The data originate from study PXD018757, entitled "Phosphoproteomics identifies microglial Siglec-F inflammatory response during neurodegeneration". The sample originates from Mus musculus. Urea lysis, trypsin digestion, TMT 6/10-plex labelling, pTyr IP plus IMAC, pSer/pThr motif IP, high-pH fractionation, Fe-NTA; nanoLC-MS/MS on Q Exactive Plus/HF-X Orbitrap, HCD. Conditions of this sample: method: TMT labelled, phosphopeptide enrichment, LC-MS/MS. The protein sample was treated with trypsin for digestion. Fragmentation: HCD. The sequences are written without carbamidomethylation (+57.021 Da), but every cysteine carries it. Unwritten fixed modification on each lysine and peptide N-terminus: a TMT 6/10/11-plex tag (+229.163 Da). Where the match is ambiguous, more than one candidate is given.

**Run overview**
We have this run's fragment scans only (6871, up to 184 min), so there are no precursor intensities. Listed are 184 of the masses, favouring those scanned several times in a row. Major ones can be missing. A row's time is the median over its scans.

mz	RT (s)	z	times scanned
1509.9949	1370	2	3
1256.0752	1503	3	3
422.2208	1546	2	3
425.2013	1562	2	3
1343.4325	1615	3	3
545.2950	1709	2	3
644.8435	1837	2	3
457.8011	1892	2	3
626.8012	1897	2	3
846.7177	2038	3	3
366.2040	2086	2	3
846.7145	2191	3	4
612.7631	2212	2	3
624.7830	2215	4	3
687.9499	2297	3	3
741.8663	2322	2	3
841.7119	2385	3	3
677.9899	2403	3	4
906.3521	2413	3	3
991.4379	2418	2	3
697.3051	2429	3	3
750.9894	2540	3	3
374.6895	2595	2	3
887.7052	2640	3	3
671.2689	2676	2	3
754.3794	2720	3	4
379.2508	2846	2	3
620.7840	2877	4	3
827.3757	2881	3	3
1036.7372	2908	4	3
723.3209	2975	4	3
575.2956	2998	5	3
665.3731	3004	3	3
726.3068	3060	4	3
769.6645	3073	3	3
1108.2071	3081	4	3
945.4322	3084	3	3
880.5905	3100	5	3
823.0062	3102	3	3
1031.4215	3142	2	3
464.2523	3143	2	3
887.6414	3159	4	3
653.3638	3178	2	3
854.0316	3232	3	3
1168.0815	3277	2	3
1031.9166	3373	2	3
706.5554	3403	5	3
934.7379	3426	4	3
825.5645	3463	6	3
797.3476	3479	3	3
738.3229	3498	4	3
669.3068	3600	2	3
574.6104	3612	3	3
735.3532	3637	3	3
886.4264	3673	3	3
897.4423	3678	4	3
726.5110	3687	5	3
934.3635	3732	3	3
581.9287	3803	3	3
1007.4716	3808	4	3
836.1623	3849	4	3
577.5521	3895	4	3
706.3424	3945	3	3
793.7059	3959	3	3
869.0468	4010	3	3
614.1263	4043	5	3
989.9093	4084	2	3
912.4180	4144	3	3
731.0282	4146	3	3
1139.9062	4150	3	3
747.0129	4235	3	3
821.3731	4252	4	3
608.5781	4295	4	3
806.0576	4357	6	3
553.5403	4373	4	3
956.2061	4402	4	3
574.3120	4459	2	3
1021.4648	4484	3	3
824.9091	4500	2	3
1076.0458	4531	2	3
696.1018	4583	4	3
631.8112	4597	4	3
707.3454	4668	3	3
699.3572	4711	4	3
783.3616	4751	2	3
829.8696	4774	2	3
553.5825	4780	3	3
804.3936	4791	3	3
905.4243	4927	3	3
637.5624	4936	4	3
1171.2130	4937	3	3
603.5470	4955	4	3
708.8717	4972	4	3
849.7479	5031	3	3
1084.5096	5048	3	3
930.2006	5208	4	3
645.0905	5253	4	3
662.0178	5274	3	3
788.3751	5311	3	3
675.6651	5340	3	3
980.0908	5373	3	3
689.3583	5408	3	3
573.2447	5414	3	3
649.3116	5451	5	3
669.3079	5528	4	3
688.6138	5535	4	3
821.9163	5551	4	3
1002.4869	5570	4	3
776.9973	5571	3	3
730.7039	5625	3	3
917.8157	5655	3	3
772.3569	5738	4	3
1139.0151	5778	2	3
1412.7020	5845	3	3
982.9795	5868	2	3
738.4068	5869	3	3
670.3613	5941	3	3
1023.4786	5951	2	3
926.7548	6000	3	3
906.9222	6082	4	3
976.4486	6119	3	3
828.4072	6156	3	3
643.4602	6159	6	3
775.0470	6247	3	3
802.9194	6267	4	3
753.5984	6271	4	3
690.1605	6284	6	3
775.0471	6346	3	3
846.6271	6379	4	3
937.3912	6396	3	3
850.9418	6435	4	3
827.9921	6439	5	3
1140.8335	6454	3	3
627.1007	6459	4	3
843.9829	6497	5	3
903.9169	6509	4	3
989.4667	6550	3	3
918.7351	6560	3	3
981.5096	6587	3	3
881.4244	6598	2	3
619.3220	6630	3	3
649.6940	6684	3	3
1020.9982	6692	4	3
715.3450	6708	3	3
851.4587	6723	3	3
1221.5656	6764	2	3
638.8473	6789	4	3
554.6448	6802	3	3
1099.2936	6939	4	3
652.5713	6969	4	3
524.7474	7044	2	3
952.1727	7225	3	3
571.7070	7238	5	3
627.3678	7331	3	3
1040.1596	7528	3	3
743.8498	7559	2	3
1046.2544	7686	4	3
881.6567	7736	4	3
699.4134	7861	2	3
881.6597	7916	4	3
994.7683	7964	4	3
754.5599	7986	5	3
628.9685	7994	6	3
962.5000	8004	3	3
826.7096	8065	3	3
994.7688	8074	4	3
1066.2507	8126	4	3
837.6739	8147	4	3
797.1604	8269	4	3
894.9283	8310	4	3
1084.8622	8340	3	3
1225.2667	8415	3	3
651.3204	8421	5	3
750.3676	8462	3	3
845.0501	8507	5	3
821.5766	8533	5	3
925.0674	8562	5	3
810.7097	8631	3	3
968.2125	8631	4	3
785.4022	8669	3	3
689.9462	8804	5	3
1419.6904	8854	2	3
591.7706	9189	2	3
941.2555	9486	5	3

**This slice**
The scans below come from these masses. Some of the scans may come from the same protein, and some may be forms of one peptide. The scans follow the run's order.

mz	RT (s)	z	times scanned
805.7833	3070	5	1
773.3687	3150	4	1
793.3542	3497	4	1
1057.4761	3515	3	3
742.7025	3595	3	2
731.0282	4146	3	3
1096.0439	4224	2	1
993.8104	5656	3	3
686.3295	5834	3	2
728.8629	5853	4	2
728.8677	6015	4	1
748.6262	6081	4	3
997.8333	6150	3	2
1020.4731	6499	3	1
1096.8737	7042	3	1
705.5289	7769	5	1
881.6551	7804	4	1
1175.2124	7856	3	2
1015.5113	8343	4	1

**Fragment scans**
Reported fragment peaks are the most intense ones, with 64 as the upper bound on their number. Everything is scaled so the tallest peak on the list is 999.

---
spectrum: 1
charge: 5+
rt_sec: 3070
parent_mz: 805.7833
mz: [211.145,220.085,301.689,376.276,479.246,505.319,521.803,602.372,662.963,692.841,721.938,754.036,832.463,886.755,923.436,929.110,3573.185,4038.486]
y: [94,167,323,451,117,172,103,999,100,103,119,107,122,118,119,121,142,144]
Call: GEVDVTESGRECQRWDLQHPHS(ph)HPFQPEK at M+1 [0.15]; else GEVDVT(ph)ESGRECQRWDLQHPHSHPFQPEK at M+1 [0.15]; else GEVDVTES(ph)GRECQRWDLQHPHSHPFQPEK at M+1 [0.10]; else GEVDVT(ph)ESGRECQRWDLQHPHSHPFQ(deam)PEK [0.05]
Protein: Hepatocyte growth factor-like protein (Mst1, P26928), if the peptide is right
What each peak is (top candidate):
- y1, 376.28
- y2, 505.32
- y3, 602.37
- y3^2, 301.69

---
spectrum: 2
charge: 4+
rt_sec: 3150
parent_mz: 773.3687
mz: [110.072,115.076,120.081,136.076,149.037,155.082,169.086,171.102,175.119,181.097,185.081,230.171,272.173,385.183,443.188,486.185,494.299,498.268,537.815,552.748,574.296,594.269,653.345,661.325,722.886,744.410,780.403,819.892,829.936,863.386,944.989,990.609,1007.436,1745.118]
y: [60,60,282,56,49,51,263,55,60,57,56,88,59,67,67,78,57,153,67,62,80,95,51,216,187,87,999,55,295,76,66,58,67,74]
Call: SKEPSSPGTDDVFT(ph)PGSSDSPSSQR [0.99]
Protein: Sodium/hydrogen exchanger 1 (Slc9a1, Q61165)
What each peak is:
- y1, 175.12
- y5, 574.30
- y6, 661.33
- y8, 863.39
- y10, 1007.44
- y11^2, 552.75
- b5^2, 494.30
- b6^2, 537.82
- b10^2, 722.89
- b11^2, 780.40
- b12^2, 829.94
- y12-H3PO4^2, 594.27
- b14-H3PO4^2, 944.99
- int(PG), 155.08
- int(PGTDD), 486.19
- imm(F), 120.08
- tag ion, 230.17

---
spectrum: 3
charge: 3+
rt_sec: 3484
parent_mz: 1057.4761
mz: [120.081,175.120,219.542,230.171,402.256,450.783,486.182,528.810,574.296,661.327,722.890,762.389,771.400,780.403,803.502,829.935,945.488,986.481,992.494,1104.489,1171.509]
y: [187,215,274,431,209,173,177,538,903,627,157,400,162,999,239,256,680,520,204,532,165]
Compared with scan 2, the neutral mass is about 79.96 Da heavier. Shared peaks include scan 2's y1, y5 and y6.
Call: SKEPSS(ph)PGTDDVFT(ph)PGSSDSPSSQR [0.60]; else SKEPS(ph)SPGTDDVFT(ph)PGSSDSPSSQR [0.15]
Protein: Sodium/hydrogen exchanger 1 (Slc9a1, Q61165), if the peptide is right
What each peak is (top candidate):
- y1, 175.12
- y5, 574.30
- y6, 661.33
- y11, 1104.49
- b3, 803.50
- b3^2, 402.26
- b4^2, 450.78
- b6-H3PO4^2, 528.81
- b11-H3PO4^2, 771.40
- int(PGTDD), 486.18
- imm(F), 120.08
- tag ion, 230.17

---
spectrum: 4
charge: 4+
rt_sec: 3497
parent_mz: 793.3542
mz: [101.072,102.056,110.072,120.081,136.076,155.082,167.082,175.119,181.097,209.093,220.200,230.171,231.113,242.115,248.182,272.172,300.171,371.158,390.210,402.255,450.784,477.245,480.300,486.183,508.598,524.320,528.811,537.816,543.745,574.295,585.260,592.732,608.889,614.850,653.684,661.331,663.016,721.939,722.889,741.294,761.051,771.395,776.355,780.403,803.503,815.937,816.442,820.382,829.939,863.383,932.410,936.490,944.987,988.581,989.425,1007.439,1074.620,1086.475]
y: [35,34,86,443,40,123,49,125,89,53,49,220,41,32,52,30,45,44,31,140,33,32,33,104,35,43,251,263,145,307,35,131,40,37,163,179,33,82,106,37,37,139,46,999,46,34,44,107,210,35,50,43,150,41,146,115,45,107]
Relative to scan 2, this peptide measures about 79.94 Da heavier. Shared peaks include scan 2's b6^2, b10^2, b11^2, b12^2, y1, y5, y6 and y8. Moved by the same mass, divided by the ion's charge: scan 2's y11^2 to 592.73.
Call: SKEPSSPGTDDVFT(ph)PGS(ph)SDSPSSQR [0.85]; else SKEPSSPGTDDVFT(ph)PGSS(ph)DSPSSQR [0.10]
Protein: Sodium/hydrogen exchanger 1 (Slc9a1, Q61165)
What each peak is (top candidate):
- y1, 175.12
- y3, 390.21
- y4, 477.25
- y5, 574.30
- y6, 661.33
- y7, 776.36
- y8, 863.38
- y11^2, 592.73
- b3, 803.50
- b3^2, 402.26
- b4^2, 450.78
- b6, 1074.62
- b6^2, 537.82
- b8^2, 614.85
- b10^2, 722.89
- b11^2, 780.40
- b12^2, 829.94
- y9-H3PO4, 932.41
- y10-H3PO4, 989.43
- y11-H3PO4, 1086.48
- y11-H3PO4^2, 543.75
- b6-H2O^2, 528.81
- b11-H2O^2, 771.40
- b14-H3PO4^2, 944.99
- int(PG), 155.08
- int(SPG), 242.12
- int(PGTD), 371.16
- int(PGTDD), 486.18
- imm(Q), 101.07
- imm(E), 102.06
- imm(F), 120.08
- tag ion, 230.17

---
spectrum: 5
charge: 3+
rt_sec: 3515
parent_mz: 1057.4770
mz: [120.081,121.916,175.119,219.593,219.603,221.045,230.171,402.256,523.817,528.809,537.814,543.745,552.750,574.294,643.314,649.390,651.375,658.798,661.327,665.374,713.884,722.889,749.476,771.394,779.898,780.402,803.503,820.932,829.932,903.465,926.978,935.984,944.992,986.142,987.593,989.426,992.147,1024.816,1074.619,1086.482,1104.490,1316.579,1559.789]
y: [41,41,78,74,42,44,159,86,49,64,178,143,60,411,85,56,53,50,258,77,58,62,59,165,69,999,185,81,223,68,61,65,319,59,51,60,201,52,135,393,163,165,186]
Call: SKEPSSPGTDDVFT(ph)PGSS(ph)DSPSSQR [0.40]; else SKEPSSPGTDDVFT(ph)PGS(ph)SDSPSSQR [0.40]; else SKEPSSPGTDDVFT(ph)PGSSDS(ph)PSSQR [0.20]
Protein: Sodium/hydrogen exchanger 1 (Slc9a1, Q61165)
What each peak is (top candidate):
- y1, 175.12
- y5, 574.29
- y6, 661.33
- b3, 803.50
- b3^2, 402.26
- b5, 987.59
- b6, 1074.62
- b6^2, 537.81
- b9^2, 665.37
- b10^2, 722.89
- b11, 1559.79
- b11^2, 780.40
- b12^2, 829.93
- b13^2, 903.47
- y6-H2O, 643.31
- y10-H3PO4, 989.43
- y11-H3PO4, 1086.48
- y11-H3PO4^2, 543.75
- b6-H2O^2, 528.81
- b10-H2O^2, 713.88
- b11-H2O^2, 771.39
- b12-H2O^2, 820.93
- b14-H3PO4^2, 944.99
- parent-H3PO4^3, 1024.82
- imm(F), 120.08
- tag ion, 230.17

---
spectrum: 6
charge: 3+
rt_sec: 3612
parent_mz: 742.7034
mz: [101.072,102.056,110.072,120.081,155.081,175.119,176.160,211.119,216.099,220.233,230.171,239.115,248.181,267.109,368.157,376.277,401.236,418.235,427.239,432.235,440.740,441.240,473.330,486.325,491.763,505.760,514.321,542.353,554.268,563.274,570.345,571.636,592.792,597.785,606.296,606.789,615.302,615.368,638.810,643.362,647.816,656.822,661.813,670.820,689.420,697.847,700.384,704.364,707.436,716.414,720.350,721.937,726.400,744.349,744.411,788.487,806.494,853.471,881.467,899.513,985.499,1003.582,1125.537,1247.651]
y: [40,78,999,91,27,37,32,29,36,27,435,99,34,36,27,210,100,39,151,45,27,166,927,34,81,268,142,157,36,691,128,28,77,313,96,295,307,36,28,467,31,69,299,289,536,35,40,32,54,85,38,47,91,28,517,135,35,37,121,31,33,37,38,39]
Call: GNLETHEDSQVFS(ph)PK [0.99]
Protein: Zinc finger CCCH domain-containing protein 13 (Zc3h13, E9Q784)
What each peak is:
- y1, 376.28
- y2, 473.33
- b2, 401.24
- b3, 514.32
- b4, 643.36
- b5, 744.41
- b6, 881.47
- b6^2, 441.24
- b7^2, 505.76
- b8, 1125.54
- b8^2, 563.27
- b9^2, 606.79
- b10^2, 670.82
- b11^2, 720.35
- y3-H3PO4, 542.35
- y4-H3PO4, 689.42
- y5-H3PO4, 788.49
- y7-H3PO4, 1003.58
- y9-H3PO4, 1247.65
- b5-H2O, 726.40
- b6-H2O^2, 432.24
- b8-H2O^2, 554.27
- b9-H2O^2, 597.79
- b10-H2O^2, 661.81
- a3, 486.33
- a4, 615.37
- a5, 716.41
- a6, 853.47
- int(TH-CO), 211.12
- int(SQ), 216.10
- int(TH), 239.12
- int(HE), 267.11
- int(ETH), 368.16
- imm(Q), 101.07
- imm(E), 102.06
- imm(H), 110.07
- imm(F), 120.08
- tag ion, 230.17

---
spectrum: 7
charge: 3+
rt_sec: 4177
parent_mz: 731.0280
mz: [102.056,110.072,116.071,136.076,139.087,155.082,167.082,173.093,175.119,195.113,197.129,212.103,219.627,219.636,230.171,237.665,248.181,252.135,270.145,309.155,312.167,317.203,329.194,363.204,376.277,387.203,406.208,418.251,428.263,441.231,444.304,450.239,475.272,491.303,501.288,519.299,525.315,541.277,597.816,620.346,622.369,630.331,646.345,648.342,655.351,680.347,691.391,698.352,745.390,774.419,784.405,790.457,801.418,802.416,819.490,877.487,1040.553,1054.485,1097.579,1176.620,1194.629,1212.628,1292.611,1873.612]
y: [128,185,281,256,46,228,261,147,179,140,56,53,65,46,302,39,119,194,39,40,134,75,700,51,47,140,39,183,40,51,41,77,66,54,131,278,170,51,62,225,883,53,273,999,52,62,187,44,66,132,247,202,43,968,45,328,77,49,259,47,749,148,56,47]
Call: STTEPGPPGYSVS(ph)PPVPGR [0.99]
Protein: Hepatic and glial cell adhesion molecule (Hepacam, Q640R3)
What each peak is:
- y1, 175.12
- y3, 329.19
- y4, 428.26
- y5, 525.32
- y6, 622.37
- y12, 1292.61
- b1, 317.20
- b2, 418.25
- b3, 519.30
- b4, 648.34
- b5, 745.39
- b6, 802.42
- y3-NH3, 312.17
- y7-H3PO4, 691.39
- y8-H3PO4, 790.46
- y9-H3PO4, 877.49
- y10-H3PO4, 1040.55
- y11-H3PO4, 1097.58
- y12-H3PO4, 1194.63
- y12-H3PO4^2, 597.82
- y13-H3PO4^2, 646.35
- b3-H2O, 501.29
- b4-H2O, 630.33
- b6-H2O, 784.41
- a3, 491.30
- a4, 620.35
- a6, 774.42
- int(PG), 155.08
- int(PP), 195.11
- int(PV), 197.13
- int(PGP), 252.14
- int(GPPG), 309.16
- int(PGPPG), 406.21
- imm(E), 102.06
- imm(Y), 136.08
- tag ion, 230.17

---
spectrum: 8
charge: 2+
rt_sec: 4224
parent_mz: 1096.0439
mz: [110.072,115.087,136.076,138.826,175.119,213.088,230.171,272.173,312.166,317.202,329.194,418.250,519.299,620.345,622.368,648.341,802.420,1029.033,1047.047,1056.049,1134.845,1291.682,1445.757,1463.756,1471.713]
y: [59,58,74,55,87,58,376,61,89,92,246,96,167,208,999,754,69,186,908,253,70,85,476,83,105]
Same neutral mass as scan 7, at another charge. The peaks in common include scan 7's b1, b2, b3, b4, b6, y1, y3 and y6.
Call: STTEPGPPGYSVS(ph)PPVPGR [0.80]; else STTEPGPPGYS(ph)VSPPVPGR [0.10]
Protein: Hepatic and glial cell adhesion molecule (Hepacam, Q640R3)
What each peak is (top candidate):
- y1, 175.12
- y3, 329.19
- y6, 622.37
- b1, 317.20
- b2, 418.25
- b3, 519.30
- b4, 648.34
- b6, 802.42
- y3-NH3, 312.17
- y13-H3PO4, 1291.68
- y15-H3PO4, 1445.76
- a4, 620.35
- parent-H3PO4^2, 1047.05
- imm(Y), 136.08
- tag ion, 230.17

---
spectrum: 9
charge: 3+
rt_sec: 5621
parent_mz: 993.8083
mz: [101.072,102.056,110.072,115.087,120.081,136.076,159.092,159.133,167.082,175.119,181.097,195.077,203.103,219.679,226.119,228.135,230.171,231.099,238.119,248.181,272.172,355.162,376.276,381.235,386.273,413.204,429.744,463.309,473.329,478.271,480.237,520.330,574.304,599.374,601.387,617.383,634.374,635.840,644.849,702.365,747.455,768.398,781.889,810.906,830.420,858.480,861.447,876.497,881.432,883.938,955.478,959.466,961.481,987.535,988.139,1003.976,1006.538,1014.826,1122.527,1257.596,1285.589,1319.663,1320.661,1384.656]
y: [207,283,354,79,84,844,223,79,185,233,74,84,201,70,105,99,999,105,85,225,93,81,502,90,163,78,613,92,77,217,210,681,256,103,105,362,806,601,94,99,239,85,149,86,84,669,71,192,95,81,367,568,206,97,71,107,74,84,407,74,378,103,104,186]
Call: RQQFS(ph)PLSDYEGQEEELNGSK [0.99]
Protein: Protein TASOR (Tasor, Q69ZR9)
What each peak is:
- y1, 376.28
- y2, 463.31
- y3, 520.33
- y4, 634.37
- y5, 747.46
- y6, 876.50
- y10, 1319.66
- b1, 386.27
- y7-H2O, 987.54
- y16-NH3^2, 1003.98
- b5-H3PO4, 858.48
- b5-H3PO4^2, 429.74
- b6-H3PO4^2, 478.27
- b9-H3PO4^2, 635.84
- b11-H3PO4^2, 781.89
- parent-NH3^3, 988.14
- int(LN), 228.14
- int(PLSD), 413.20
- imm(Q), 101.07
- imm(E), 102.06
- imm(F), 120.08
- imm(Y), 136.08
- tag ion, 230.17
- y10+i, 1320.66

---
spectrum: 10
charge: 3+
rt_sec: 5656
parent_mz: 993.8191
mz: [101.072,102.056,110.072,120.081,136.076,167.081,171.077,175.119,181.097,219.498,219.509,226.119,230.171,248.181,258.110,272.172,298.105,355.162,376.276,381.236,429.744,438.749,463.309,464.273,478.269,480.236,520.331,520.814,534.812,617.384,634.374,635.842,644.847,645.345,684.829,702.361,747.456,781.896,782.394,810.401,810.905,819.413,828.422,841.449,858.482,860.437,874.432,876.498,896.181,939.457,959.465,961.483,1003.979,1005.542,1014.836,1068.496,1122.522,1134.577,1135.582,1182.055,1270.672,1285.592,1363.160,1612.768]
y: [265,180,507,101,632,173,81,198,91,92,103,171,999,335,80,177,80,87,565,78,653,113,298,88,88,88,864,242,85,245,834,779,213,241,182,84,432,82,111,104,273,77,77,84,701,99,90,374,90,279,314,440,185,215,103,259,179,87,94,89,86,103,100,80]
Same precursor as scan 9. Shared peaks include that scan's y1, y2, y3, y4, y5 and y6.
Call: RQQFS(ph)PLSDYEGQEEELNGSK [0.99]
Protein: Protein TASOR (Tasor, Q69ZR9)
What each peak is:
- y1, 376.28
- y2, 463.31
- y3, 520.33
- y4, 634.37
- y5, 747.46
- y6, 876.50
- y6^2, 438.75
- y7, 1005.54
- y8, 1134.58
- b9^2, 684.83
- y16-NH3^2, 1003.98
- b5-H3PO4, 858.48
- b5-H3PO4^2, 429.74
- b6-H3PO4^2, 478.27
- b7-H3PO4^2, 534.81
- b9-H3PO4, 1270.67
- b9-H3PO4^2, 635.84
- b11-H3PO4^2, 781.90
- b12-H3PO4^2, 810.40
- b13-H3PO4^2, 874.43
- int(QE), 258.11
- imm(Q), 101.07
- imm(E), 102.06
- imm(F), 120.08
- imm(Y), 136.08
- tag ion, 230.17
- b11-H3PO4^2+i, 782.39
- y8+i, 1135.58

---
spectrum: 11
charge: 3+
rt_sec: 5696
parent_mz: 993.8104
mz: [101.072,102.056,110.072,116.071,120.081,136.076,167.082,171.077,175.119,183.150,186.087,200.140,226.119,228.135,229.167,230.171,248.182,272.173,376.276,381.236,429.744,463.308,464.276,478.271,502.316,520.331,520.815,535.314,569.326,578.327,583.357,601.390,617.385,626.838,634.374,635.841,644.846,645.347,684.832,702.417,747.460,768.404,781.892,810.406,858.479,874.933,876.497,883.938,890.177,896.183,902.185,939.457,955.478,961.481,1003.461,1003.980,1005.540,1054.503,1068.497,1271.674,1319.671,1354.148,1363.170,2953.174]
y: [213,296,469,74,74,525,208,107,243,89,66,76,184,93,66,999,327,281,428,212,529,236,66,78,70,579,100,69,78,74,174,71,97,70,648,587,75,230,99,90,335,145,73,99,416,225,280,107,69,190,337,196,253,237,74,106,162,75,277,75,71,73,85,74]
Same precursor as scan 9. Shared peaks include that scan's y1, y2, y3, y4, y5, y6 and y10.
Call: RQQFS(ph)PLSDYEGQEEELNGSK [0.99]
Protein: Protein TASOR (Tasor, Q69ZR9)
What each peak is:
- y1, 376.28
- y2, 463.31
- y3, 520.33
- y4, 634.37
- y5, 747.46
- y6, 876.50
- y7, 1005.54
- y10, 1319.67
- b9^2, 684.83
- y3-H2O, 502.32
- y16-NH3^2, 1003.98
- b5-H3PO4, 858.48
- b5-H3PO4^2, 429.74
- b6-H3PO4^2, 478.27
- b8-H3PO4^2, 578.33
- b9-H3PO4^2, 635.84
- b11-H3PO4^2, 781.89
- b12-H3PO4^2, 810.41
- int(GQ), 186.09
- int(LN-CO), 200.14
- int(LN), 228.14
- imm(Q), 101.07
- imm(E), 102.06
- imm(F), 120.08
- imm(Y), 136.08
- tag ion, 230.17

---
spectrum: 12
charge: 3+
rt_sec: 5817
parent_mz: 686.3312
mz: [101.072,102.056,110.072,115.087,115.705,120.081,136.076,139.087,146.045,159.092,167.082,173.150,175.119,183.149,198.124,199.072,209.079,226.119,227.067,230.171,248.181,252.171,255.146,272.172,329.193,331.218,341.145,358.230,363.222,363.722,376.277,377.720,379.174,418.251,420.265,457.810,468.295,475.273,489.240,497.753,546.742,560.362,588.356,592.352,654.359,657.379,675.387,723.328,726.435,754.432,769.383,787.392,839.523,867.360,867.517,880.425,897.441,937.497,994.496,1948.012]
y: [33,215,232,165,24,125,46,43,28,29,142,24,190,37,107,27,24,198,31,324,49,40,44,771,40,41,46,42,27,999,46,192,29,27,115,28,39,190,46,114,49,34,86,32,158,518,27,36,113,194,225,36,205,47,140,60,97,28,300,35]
Call: TSGIS(ph)PLPQDGELT(ph)PR [0.99]
Protein: E3 ubiquitin-protein ligase RNF130 (Rnf130, Q8VEM1)
What each peak is:
- y1, 175.12
- y2, 272.17
- y7, 867.36
- y9^2, 546.74
- b1, 331.22
- b2, 418.25
- b3, 475.27
- b4, 588.36
- y2-NH3, 255.15
- y4-H3PO4, 468.30
- y6-H3PO4, 654.36
- y7-H3PO4, 769.38
- y8-H3PO4, 897.44
- y9-H3PO4, 994.50
- y9-H3PO4^2, 497.75
- b5-H3PO4, 657.38
- b6-H3PO4, 754.43
- b7-H3PO4, 867.52
- a4, 560.36
- int(PQ-CO), 198.12
- int(PQ), 226.12
- int(PQD), 341.15
- imm(Q), 101.07
- imm(E), 102.06
- tag ion, 230.17

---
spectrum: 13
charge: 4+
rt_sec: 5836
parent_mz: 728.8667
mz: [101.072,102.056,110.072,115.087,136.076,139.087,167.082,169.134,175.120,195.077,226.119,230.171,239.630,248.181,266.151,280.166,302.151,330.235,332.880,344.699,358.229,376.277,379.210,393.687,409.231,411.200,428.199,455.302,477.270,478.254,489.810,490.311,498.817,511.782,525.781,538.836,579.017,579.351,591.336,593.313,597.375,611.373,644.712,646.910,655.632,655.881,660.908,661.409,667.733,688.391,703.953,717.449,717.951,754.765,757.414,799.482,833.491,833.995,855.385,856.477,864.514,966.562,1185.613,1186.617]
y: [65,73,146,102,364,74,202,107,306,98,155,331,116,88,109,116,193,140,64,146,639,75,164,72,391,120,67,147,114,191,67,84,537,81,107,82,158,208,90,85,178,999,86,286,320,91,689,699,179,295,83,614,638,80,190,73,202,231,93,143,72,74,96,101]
Call: M(ox)TPLS(ph)VYPPGETHVGLADT(ph)RLPR [0.30]; else M(ox)TPLS(ph)VYPPGET(ph)HVGLADTRLPR [0.20]; else M(ox)TPLS(ph)VY(ph)PPGETHVGLADTRLPR [0.10]
Protein: Usherin (Ush2A, Q2QI47), if the peptide is right
What each peak is (top candidate):
- y1, 175.12
- b2, 478.25
- b4, 688.39
- b5, 855.39
- b5-H3PO4, 757.41
- b6-H3PO4, 856.48
- imm(E), 102.06
- imm(H), 110.07
- imm(Y), 136.08
- tag ion, 230.17

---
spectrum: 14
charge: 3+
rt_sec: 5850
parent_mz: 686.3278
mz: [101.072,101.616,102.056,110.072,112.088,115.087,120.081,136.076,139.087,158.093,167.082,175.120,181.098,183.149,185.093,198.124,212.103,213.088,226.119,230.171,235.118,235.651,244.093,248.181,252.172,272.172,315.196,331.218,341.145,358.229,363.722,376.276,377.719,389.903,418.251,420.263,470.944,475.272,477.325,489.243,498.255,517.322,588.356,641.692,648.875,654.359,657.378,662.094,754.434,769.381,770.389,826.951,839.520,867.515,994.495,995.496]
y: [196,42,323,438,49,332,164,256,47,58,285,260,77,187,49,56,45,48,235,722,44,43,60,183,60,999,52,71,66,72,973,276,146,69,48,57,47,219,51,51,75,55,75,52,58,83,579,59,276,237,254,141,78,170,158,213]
Same precursor as scan 12. The peaks in common include scan 12's b1, b2, b3, b4, y1 and y2.
Call: TSGIS(ph)PLPQDGELT(ph)PR [0.99]
Protein: E3 ubiquitin-protein ligase RNF130 (Rnf130, Q8VEM1)
What each peak is:
- y1, 175.12
- y2, 272.17
- b1, 331.22
- b2, 418.25
- b3, 475.27
- b4, 588.36
- y1-NH3, 158.09
- y6-H3PO4, 654.36
- y7-H3PO4, 769.38
- y9-H3PO4, 994.50
- b5-H3PO4, 657.38
- b6-H3PO4, 754.43
- b7-H3PO4, 867.52
- int(PQD), 341.15
- imm(Q), 101.07
- imm(E), 102.06
- imm(R-NH3), 112.09
- tag ion, 230.17

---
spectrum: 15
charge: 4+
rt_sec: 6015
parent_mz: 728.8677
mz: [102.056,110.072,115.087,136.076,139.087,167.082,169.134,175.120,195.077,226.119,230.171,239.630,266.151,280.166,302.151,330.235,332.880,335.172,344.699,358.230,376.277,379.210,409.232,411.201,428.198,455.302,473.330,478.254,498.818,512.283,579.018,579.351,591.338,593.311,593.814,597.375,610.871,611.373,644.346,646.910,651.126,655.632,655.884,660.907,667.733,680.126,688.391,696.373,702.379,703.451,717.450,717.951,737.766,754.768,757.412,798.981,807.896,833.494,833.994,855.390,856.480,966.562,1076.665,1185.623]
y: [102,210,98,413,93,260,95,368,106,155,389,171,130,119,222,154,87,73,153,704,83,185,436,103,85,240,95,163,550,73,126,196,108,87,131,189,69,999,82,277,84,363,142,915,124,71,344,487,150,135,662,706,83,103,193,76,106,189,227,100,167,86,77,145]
Call: M(ox)TPLS(ph)VYPPGET(ph)HVGLADTRLPR [0.25]; else M(ox)TPLS(ph)VYPPGETHVGLADT(ph)RLPR [0.25]; else M(ox)TPLS(ph)VY(ph)PPGETHVGLADTRLPR [0.10]
Protein: Usherin (Ush2A, Q2QI47), if the peptide is right
What each peak is (top candidate):
- y1, 175.12
- b2, 478.25
- b4, 688.39
- b5, 855.39
- b5-H3PO4, 757.41
- b6-H3PO4, 856.48
- imm(E), 102.06
- imm(H), 110.07
- imm(Y), 136.08
- tag ion, 230.17

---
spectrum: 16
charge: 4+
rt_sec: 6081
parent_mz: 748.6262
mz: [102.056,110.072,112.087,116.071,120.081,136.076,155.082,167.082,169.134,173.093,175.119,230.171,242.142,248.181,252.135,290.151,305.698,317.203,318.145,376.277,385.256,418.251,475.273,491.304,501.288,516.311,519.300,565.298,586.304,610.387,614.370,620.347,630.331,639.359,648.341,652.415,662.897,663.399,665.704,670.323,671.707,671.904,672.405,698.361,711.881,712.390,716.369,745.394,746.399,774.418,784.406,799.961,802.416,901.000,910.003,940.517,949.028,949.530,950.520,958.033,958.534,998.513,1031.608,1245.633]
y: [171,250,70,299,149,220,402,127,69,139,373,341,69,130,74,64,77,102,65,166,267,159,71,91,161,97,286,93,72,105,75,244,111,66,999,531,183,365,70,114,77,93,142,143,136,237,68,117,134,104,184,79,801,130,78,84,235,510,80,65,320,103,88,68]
Against scan 7, this peptide measures about 800.41 Da heavier. Recurring here: scan 7's b1, b2, b3, b4, b5, b6 and y1.
Call: STTEPGPPGYSVS(ph)PPVPGRS(ph)PGLPIR [0.95]
Protein: Hepatic and glial cell adhesion molecule (Hepacam, Q640R3)
What each peak is:
- y1, 175.12
- y3, 385.26
- y6, 652.42
- y10^2, 565.30
- y13^2, 711.88
- b1, 317.20
- b2, 418.25
- b3, 519.30
- b4, 648.34
- b5, 745.39
- b6, 802.42
- y10-H3PO4, 1031.61
- y10-H3PO4^2, 516.31
- y12-H3PO4^2, 614.37
- y13-H3PO4^2, 662.90
- y14-H3PO4^2, 746.40
- b3-H2O, 501.29
- b4-H2O, 630.33
- b6-H2O, 784.41
- a3, 491.30
- a4, 620.35
- a6, 774.42
- int(PG), 155.08
- int(PGP), 252.14
- int(PGY), 318.15
- imm(E), 102.06
- imm(R-NH3), 112.09
- imm(Y), 136.08
- tag ion, 230.17

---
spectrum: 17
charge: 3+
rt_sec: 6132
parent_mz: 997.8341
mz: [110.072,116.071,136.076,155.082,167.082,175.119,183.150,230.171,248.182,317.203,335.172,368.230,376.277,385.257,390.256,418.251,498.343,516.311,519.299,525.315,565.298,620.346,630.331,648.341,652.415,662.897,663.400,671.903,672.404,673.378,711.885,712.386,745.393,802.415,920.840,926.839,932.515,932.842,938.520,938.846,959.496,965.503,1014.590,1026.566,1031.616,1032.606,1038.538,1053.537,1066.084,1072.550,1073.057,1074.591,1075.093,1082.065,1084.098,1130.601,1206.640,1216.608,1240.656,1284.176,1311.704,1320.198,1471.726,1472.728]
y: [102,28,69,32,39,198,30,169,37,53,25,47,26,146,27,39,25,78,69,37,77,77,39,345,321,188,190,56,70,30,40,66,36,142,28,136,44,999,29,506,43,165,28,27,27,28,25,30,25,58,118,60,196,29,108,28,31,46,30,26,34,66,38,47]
The same neutral mass as scan 16, at another charge. Recurring here: that scan's b4, b5, b6, y1, y3, y6, y10^2 and y13^2.
Call: STTEPGPPGYSVS(ph)PPVPGRS(ph)PGLPIR [0.85]; else STTEPGPPGYS(ph)VSPPVPGRS(ph)PGLPIR [0.15]
Protein: Hepatic and glial cell adhesion molecule (Hepacam, Q640R3)
What each peak is (top candidate):
- y1, 175.12
- y3, 385.26
- y4, 498.34
- y6, 652.42
- y10^2, 565.30
- y13^2, 711.89
- b1, 317.20
- b2, 418.25
- b3, 519.30
- b4, 648.34
- b5, 745.39
- b6, 802.42
- b9, 1053.54
- b10, 1216.61
- y3-NH3, 368.23
- y10-H3PO4, 1031.62
- y10-H3PO4^2, 516.31
- y13-H3PO4^2, 662.90
- b4-H2O, 630.33
- b13-H3PO4, 1471.73
- a2, 390.26
- a4, 620.35
- imm(Y), 136.08
- tag ion, 230.17
- y13-H3PO4^2+i, 663.40
- y13^2+i, 712.39
- b13-H3PO4+i, 1472.73

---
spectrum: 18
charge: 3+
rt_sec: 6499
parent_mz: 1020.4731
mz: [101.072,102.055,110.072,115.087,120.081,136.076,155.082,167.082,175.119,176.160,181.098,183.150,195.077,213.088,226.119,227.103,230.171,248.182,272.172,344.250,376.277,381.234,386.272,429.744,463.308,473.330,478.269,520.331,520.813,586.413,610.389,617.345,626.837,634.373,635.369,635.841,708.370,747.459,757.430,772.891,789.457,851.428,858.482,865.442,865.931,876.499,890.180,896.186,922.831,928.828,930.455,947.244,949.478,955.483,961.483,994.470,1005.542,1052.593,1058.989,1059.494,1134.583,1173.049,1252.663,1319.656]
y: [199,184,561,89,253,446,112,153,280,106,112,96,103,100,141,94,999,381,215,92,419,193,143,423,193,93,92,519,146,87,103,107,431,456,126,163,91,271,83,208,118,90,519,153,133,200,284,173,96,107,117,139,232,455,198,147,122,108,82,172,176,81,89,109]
Compared with scan 10, the neutral mass is about 79.96 Da heavier. The peaks in common include scan 10's y1, y2, y3, y4, y5, y6, y7 and y8.
Call: RQQFS(ph)PLSDY(ph)EGQEEELNGSK [0.95]; else RQQFS(ph)PLS(ph)DYEGQEEELNGSK [0.05]
Protein: Protein TASOR (Tasor, Q69ZR9)
What each peak is (top candidate):
- y1, 376.28
- y2, 463.31
- y3, 520.33
- y4, 634.37
- y5, 747.46
- y6, 876.50
- y7, 1005.54
- y8, 1134.58
- y10, 1319.66
- b1, 386.27
- b4, 789.46
- y4-NH3, 617.35
- b5-H3PO4, 858.48
- b5-H3PO4^2, 429.74
- b6-H3PO4^2, 478.27
- b9-H3PO4^2, 635.84
- imm(Q), 101.07
- imm(E), 102.06
- imm(F), 120.08
- imm(Y), 136.08
- tag ion, 230.17

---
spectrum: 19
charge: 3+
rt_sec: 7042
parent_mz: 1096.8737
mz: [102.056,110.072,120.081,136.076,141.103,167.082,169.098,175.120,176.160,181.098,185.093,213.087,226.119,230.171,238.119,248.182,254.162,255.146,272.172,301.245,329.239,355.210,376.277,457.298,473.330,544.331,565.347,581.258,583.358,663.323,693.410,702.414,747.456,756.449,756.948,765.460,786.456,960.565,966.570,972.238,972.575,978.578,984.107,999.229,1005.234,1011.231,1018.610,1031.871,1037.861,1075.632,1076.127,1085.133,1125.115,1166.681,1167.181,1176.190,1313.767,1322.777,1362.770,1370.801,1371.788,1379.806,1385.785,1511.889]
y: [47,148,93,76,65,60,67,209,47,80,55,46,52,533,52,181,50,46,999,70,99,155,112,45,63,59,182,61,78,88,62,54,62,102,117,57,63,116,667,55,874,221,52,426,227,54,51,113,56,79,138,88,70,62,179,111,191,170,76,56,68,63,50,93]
Call: unknown

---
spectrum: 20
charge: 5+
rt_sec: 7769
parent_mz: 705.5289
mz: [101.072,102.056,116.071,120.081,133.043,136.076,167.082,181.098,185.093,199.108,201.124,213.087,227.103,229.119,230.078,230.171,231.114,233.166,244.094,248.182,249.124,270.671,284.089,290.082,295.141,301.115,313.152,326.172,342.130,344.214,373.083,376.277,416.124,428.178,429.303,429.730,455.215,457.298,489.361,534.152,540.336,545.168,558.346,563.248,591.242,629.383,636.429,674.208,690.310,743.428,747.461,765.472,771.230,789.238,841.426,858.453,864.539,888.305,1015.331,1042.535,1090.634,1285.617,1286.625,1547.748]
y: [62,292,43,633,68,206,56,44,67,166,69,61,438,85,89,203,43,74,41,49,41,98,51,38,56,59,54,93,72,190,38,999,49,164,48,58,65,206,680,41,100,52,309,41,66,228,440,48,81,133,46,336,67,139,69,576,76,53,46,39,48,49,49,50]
Call: NLTANDPSQDYVAS(ph)DCEEDPEVEFLK [0.80]; else NLTANDPSQDY(ph)VASDCEEDPEVEFLK [0.10]; else NLTANDPS(ph)QDYVASDCEEDPEVEFLK [0.05]
Protein: Corepressor interacting with RBPJ 1 (Cir1, Q9DA19)
What each peak is (top candidate):
- y1, 376.28
- y2, 489.36
- y3, 636.43
- y4, 765.47
- y5, 864.54
- y7, 1090.63
- b1, 344.21
- b2, 457.30
- b3, 558.35
- b4, 629.38
- b5, 743.43
- b6, 858.45
- b8, 1042.54
- b10, 1285.62
- b12, 1547.75
- y4-H2O, 747.46
- b3-H2O, 540.34
- b6-NH3, 841.43
- a2, 429.30
- int(PS-H2O), 167.08
- int(PS), 185.09
- int(PE-CO), 199.11
- int(EV-CO), 201.12
- int(DP), 213.09
- int(PE), 227.10
- int(EV), 229.12
- int(ND), 230.08
- int(QD), 244.09
- int(CE), 290.08
- int(PSQ-H2O), 295.14
- int(AND), 301.12
- int(PSQ), 313.15
- int(PEV), 326.17
- int(EDP), 342.13
- int(DPSQ), 428.18
- int(PEVE), 455.22
- int(DCEE), 534.15
- int(PSQDY), 591.24
- int(PSQDYV), 690.31
- imm(Q), 101.07
- imm(E), 102.06
- imm(F), 120.08
- imm(C(cam)), 133.04
- imm(Y), 136.08
- tag ion, 230.17
- b10+i, 1286.63

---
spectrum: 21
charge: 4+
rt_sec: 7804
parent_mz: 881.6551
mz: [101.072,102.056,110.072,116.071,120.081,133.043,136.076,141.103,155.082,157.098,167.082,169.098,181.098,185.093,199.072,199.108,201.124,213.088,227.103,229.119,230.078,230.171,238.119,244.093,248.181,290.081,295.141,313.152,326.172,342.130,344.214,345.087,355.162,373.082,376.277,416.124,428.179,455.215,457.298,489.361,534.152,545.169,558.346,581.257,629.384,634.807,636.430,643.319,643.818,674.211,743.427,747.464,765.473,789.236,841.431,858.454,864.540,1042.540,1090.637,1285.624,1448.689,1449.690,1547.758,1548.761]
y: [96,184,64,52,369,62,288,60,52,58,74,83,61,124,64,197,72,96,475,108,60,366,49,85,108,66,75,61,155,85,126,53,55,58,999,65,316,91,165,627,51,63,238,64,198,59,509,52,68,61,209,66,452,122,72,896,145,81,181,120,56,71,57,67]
Call: NLTANDPSQDYVAS(ph)DCEEDPEVEFLK [0.98]
Protein: Corepressor interacting with RBPJ 1 (Cir1, Q9DA19)
What each peak is:
- y1, 376.28
- y2, 489.36
- y3, 636.43
- y4, 765.47
- y5, 864.54
- y7, 1090.64
- b1, 344.21
- b2, 457.30
- b3, 558.35
- b4, 629.38
- b5, 743.43
- b6, 858.45
- b8, 1042.54
- b10, 1285.62
- b11, 1448.69
- b12, 1547.76
- y4-H2O, 747.46
- b6-NH3, 841.43
- int(PS-CO), 157.10
- int(PS-H2O), 167.08
- int(PS), 185.09
- int(PE-CO), 199.11
- int(EV-CO), 201.12
- int(DP), 213.09
- int(PE), 227.10
- int(EV), 229.12
- int(ND), 230.08
- int(QD), 244.09
- int(CE), 290.08
- int(PSQ-H2O), 295.14
- int(PSQ), 313.15
- int(PEV), 326.17
- int(EDP), 342.13
- int(DPSQ), 428.18
- int(PEVE), 455.22
- int(DCEE), 534.15
- imm(Q), 101.07
- imm(E), 102.06
- imm(F), 120.08
- imm(C(cam)), 133.04
- imm(Y), 136.08
- tag ion, 230.17
- b11+i, 1449.69
- b12+i, 1548.76

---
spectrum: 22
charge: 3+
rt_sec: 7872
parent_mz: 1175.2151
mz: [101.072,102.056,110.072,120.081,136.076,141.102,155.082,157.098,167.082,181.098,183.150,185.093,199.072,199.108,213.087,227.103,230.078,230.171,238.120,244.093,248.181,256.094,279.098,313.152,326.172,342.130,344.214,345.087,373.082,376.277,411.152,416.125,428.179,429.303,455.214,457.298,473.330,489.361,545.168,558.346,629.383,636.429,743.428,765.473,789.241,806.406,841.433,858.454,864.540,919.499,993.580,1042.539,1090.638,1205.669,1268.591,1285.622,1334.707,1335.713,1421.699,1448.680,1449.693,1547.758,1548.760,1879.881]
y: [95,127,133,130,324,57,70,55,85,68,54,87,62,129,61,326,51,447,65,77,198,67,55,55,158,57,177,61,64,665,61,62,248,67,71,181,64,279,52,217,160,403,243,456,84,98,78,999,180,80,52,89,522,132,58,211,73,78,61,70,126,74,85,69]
The same neutral mass as scan 21, in a different charge state. The peaks in common include scan 21's b11, b12, y1, y2, y3, y4, y5 and y7.
Call: NLTANDPSQDYVAS(ph)DCEEDPEVEFLK [0.98]
Protein: Corepressor interacting with RBPJ 1 (Cir1, Q9DA19)
What each peak is:
- y1, 376.28
- y2, 489.36
- y3, 636.43
- y4, 765.47
- y5, 864.54
- y6, 993.58
- y7, 1090.64
- y8, 1205.67
- y9, 1334.71
- b1, 344.21
- b2, 457.30
- b3, 558.35
- b4, 629.38
- b5, 743.43
- b6, 858.45
- b8, 1042.54
- b10, 1285.62
- b11, 1448.68
- b12, 1547.76
- b6-NH3, 841.43
- b10-NH3, 1268.59
- a2, 429.30
- int(PS-CO), 157.10
- int(PS-H2O), 167.08
- int(PS), 185.09
- int(PE-CO), 199.11
- int(DP), 213.09
- int(PE), 227.10
- int(ND), 230.08
- int(QD), 244.09
- int(DY), 279.10
- int(PSQ), 313.15
- int(PEV), 326.17
- int(EDP), 342.13
- int(DPSQ), 428.18
- int(PEVE), 455.21
- imm(Q), 101.07
- imm(E), 102.06
- imm(F), 120.08
- imm(Y), 136.08
- tag ion, 230.17
- y9+i, 1335.71
- b12+i, 1548.76

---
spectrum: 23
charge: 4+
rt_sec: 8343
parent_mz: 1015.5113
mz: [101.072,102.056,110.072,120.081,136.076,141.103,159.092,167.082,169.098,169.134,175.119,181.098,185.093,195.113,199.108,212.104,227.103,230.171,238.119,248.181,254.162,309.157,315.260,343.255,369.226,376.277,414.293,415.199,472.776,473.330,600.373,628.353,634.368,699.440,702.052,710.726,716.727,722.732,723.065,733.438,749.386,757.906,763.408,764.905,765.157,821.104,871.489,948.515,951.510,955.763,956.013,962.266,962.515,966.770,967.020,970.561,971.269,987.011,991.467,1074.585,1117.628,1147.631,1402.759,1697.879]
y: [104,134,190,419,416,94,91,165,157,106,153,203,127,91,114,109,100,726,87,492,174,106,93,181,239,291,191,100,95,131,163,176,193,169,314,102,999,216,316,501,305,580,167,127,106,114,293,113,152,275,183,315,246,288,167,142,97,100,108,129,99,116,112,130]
Call: LAWVGDVFTTT(ph)PTDPRPLTS(ph)PLRQAADEEEK [0.50]; else LAWVGDVFTT(ph)TPTDPRPLTS(ph)PLRQAADEEEK [0.15]; else LAWVGDVFT(ph)TTPTDPRPLTS(ph)PLRQAADEEEK [0.10]; else LAWVGDVFTTTPT(ph)DPRPLTS(ph)PLRQAADEEEK [0.05]
Protein: Protein PRRC2A (Prrc2a, Q7TSC1), if the peptide is right
What each peak is (top candidate):
- y1, 376.28
- y3, 634.37
- y4, 763.41
- y11^2, 757.91
- y17^3, 749.39
- b1, 343.26
- b2, 414.29
- b3, 600.37
- b4, 699.44
- b6, 871.49
- b7, 970.56
- b8, 1117.63
- y17-H3PO4^2, 1074.59
- b11-H3PO4, 1402.76
- a1, 315.26
- imm(Q), 101.07
- imm(E), 102.06
- imm(F), 120.08
- imm(W), 159.09
- tag ion, 230.17

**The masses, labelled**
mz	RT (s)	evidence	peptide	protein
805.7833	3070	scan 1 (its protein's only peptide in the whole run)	GEVDVTESGRECQRWDLQHPHS(ph)HPFQPEK at M+1 (only a guess)	Mst1, if the peptide is right (rests on one peptide)
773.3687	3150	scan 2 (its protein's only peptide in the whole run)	SKEPSSPGTDDVFT(ph)PGSSDSPSSQR	Slc9a1 (rests on one peptide)
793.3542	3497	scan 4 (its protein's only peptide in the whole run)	SKEPSSPGTDDVFT(ph)PGS(ph)SDSPSSQR (site uncertain)	Slc9a1 (rests on one peptide)
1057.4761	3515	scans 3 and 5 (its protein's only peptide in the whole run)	SKEPSS(ph)PGTDDVFT(ph)PGSSDSPSSQR (uncertain)	Slc9a1, if the peptide is right (rests on one peptide)
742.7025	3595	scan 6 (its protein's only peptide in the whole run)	GNLETHEDSQVFS(ph)PK	Zc3h13 (rests on one peptide)
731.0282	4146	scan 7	STTEPGPPGYSVS(ph)PPVPGR	Hepacam
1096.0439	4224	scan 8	STTEPGPPGYSVS(ph)PPVPGR (site uncertain)	Hepacam
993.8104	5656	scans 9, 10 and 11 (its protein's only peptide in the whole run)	RQQFS(ph)PLSDYEGQEEELNGSK	Tasor (rests on one peptide)
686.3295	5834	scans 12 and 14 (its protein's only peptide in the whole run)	TSGIS(ph)PLPQDGELT(ph)PR	Rnf130 (rests on one peptide)
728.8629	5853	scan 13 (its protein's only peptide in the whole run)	M(ox)TPLS(ph)VYPPGETHVGLADT(ph)RLPR (only a guess)	Ush2A, if the peptide is right (rests on one peptide)
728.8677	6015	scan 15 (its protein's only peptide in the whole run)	M(ox)TPLS(ph)VYPPGET(ph)HVGLADTRLPR (only a guess)	Ush2A, if the peptide is right (rests on one peptide)
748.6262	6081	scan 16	STTEPGPPGYSVS(ph)PPVPGRS(ph)PGLPIR	Hepacam
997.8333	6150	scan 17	STTEPGPPGYSVS(ph)PPVPGRS(ph)PGLPIR (site uncertain)	Hepacam
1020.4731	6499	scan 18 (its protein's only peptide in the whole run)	RQQFS(ph)PLSDY(ph)EGQEEELNGSK (site uncertain)	Tasor (rests on one peptide)
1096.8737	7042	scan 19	no label	-
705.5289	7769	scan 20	NLTANDPSQDYVAS(ph)DCEEDPEVEFLK (site uncertain)	Cir1
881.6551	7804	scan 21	NLTANDPSQDYVAS(ph)DCEEDPEVEFLK	Cir1
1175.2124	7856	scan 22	NLTANDPSQDYVAS(ph)DCEEDPEVEFLK	Cir1
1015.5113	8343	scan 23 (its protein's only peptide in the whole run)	LAWVGDVFTTT(ph)PTDPRPLTS(ph)PLRQAADEEEK (only a guess)	Prrc2a, if the peptide is right (rests on one peptide)

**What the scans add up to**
- Scans 7, 8, 16 and 17: 2 peptides of Hepatic and glial cell adhesion molecule (Hepacam, Q640R3). These scans cover residues 333-358 of its 418 residues.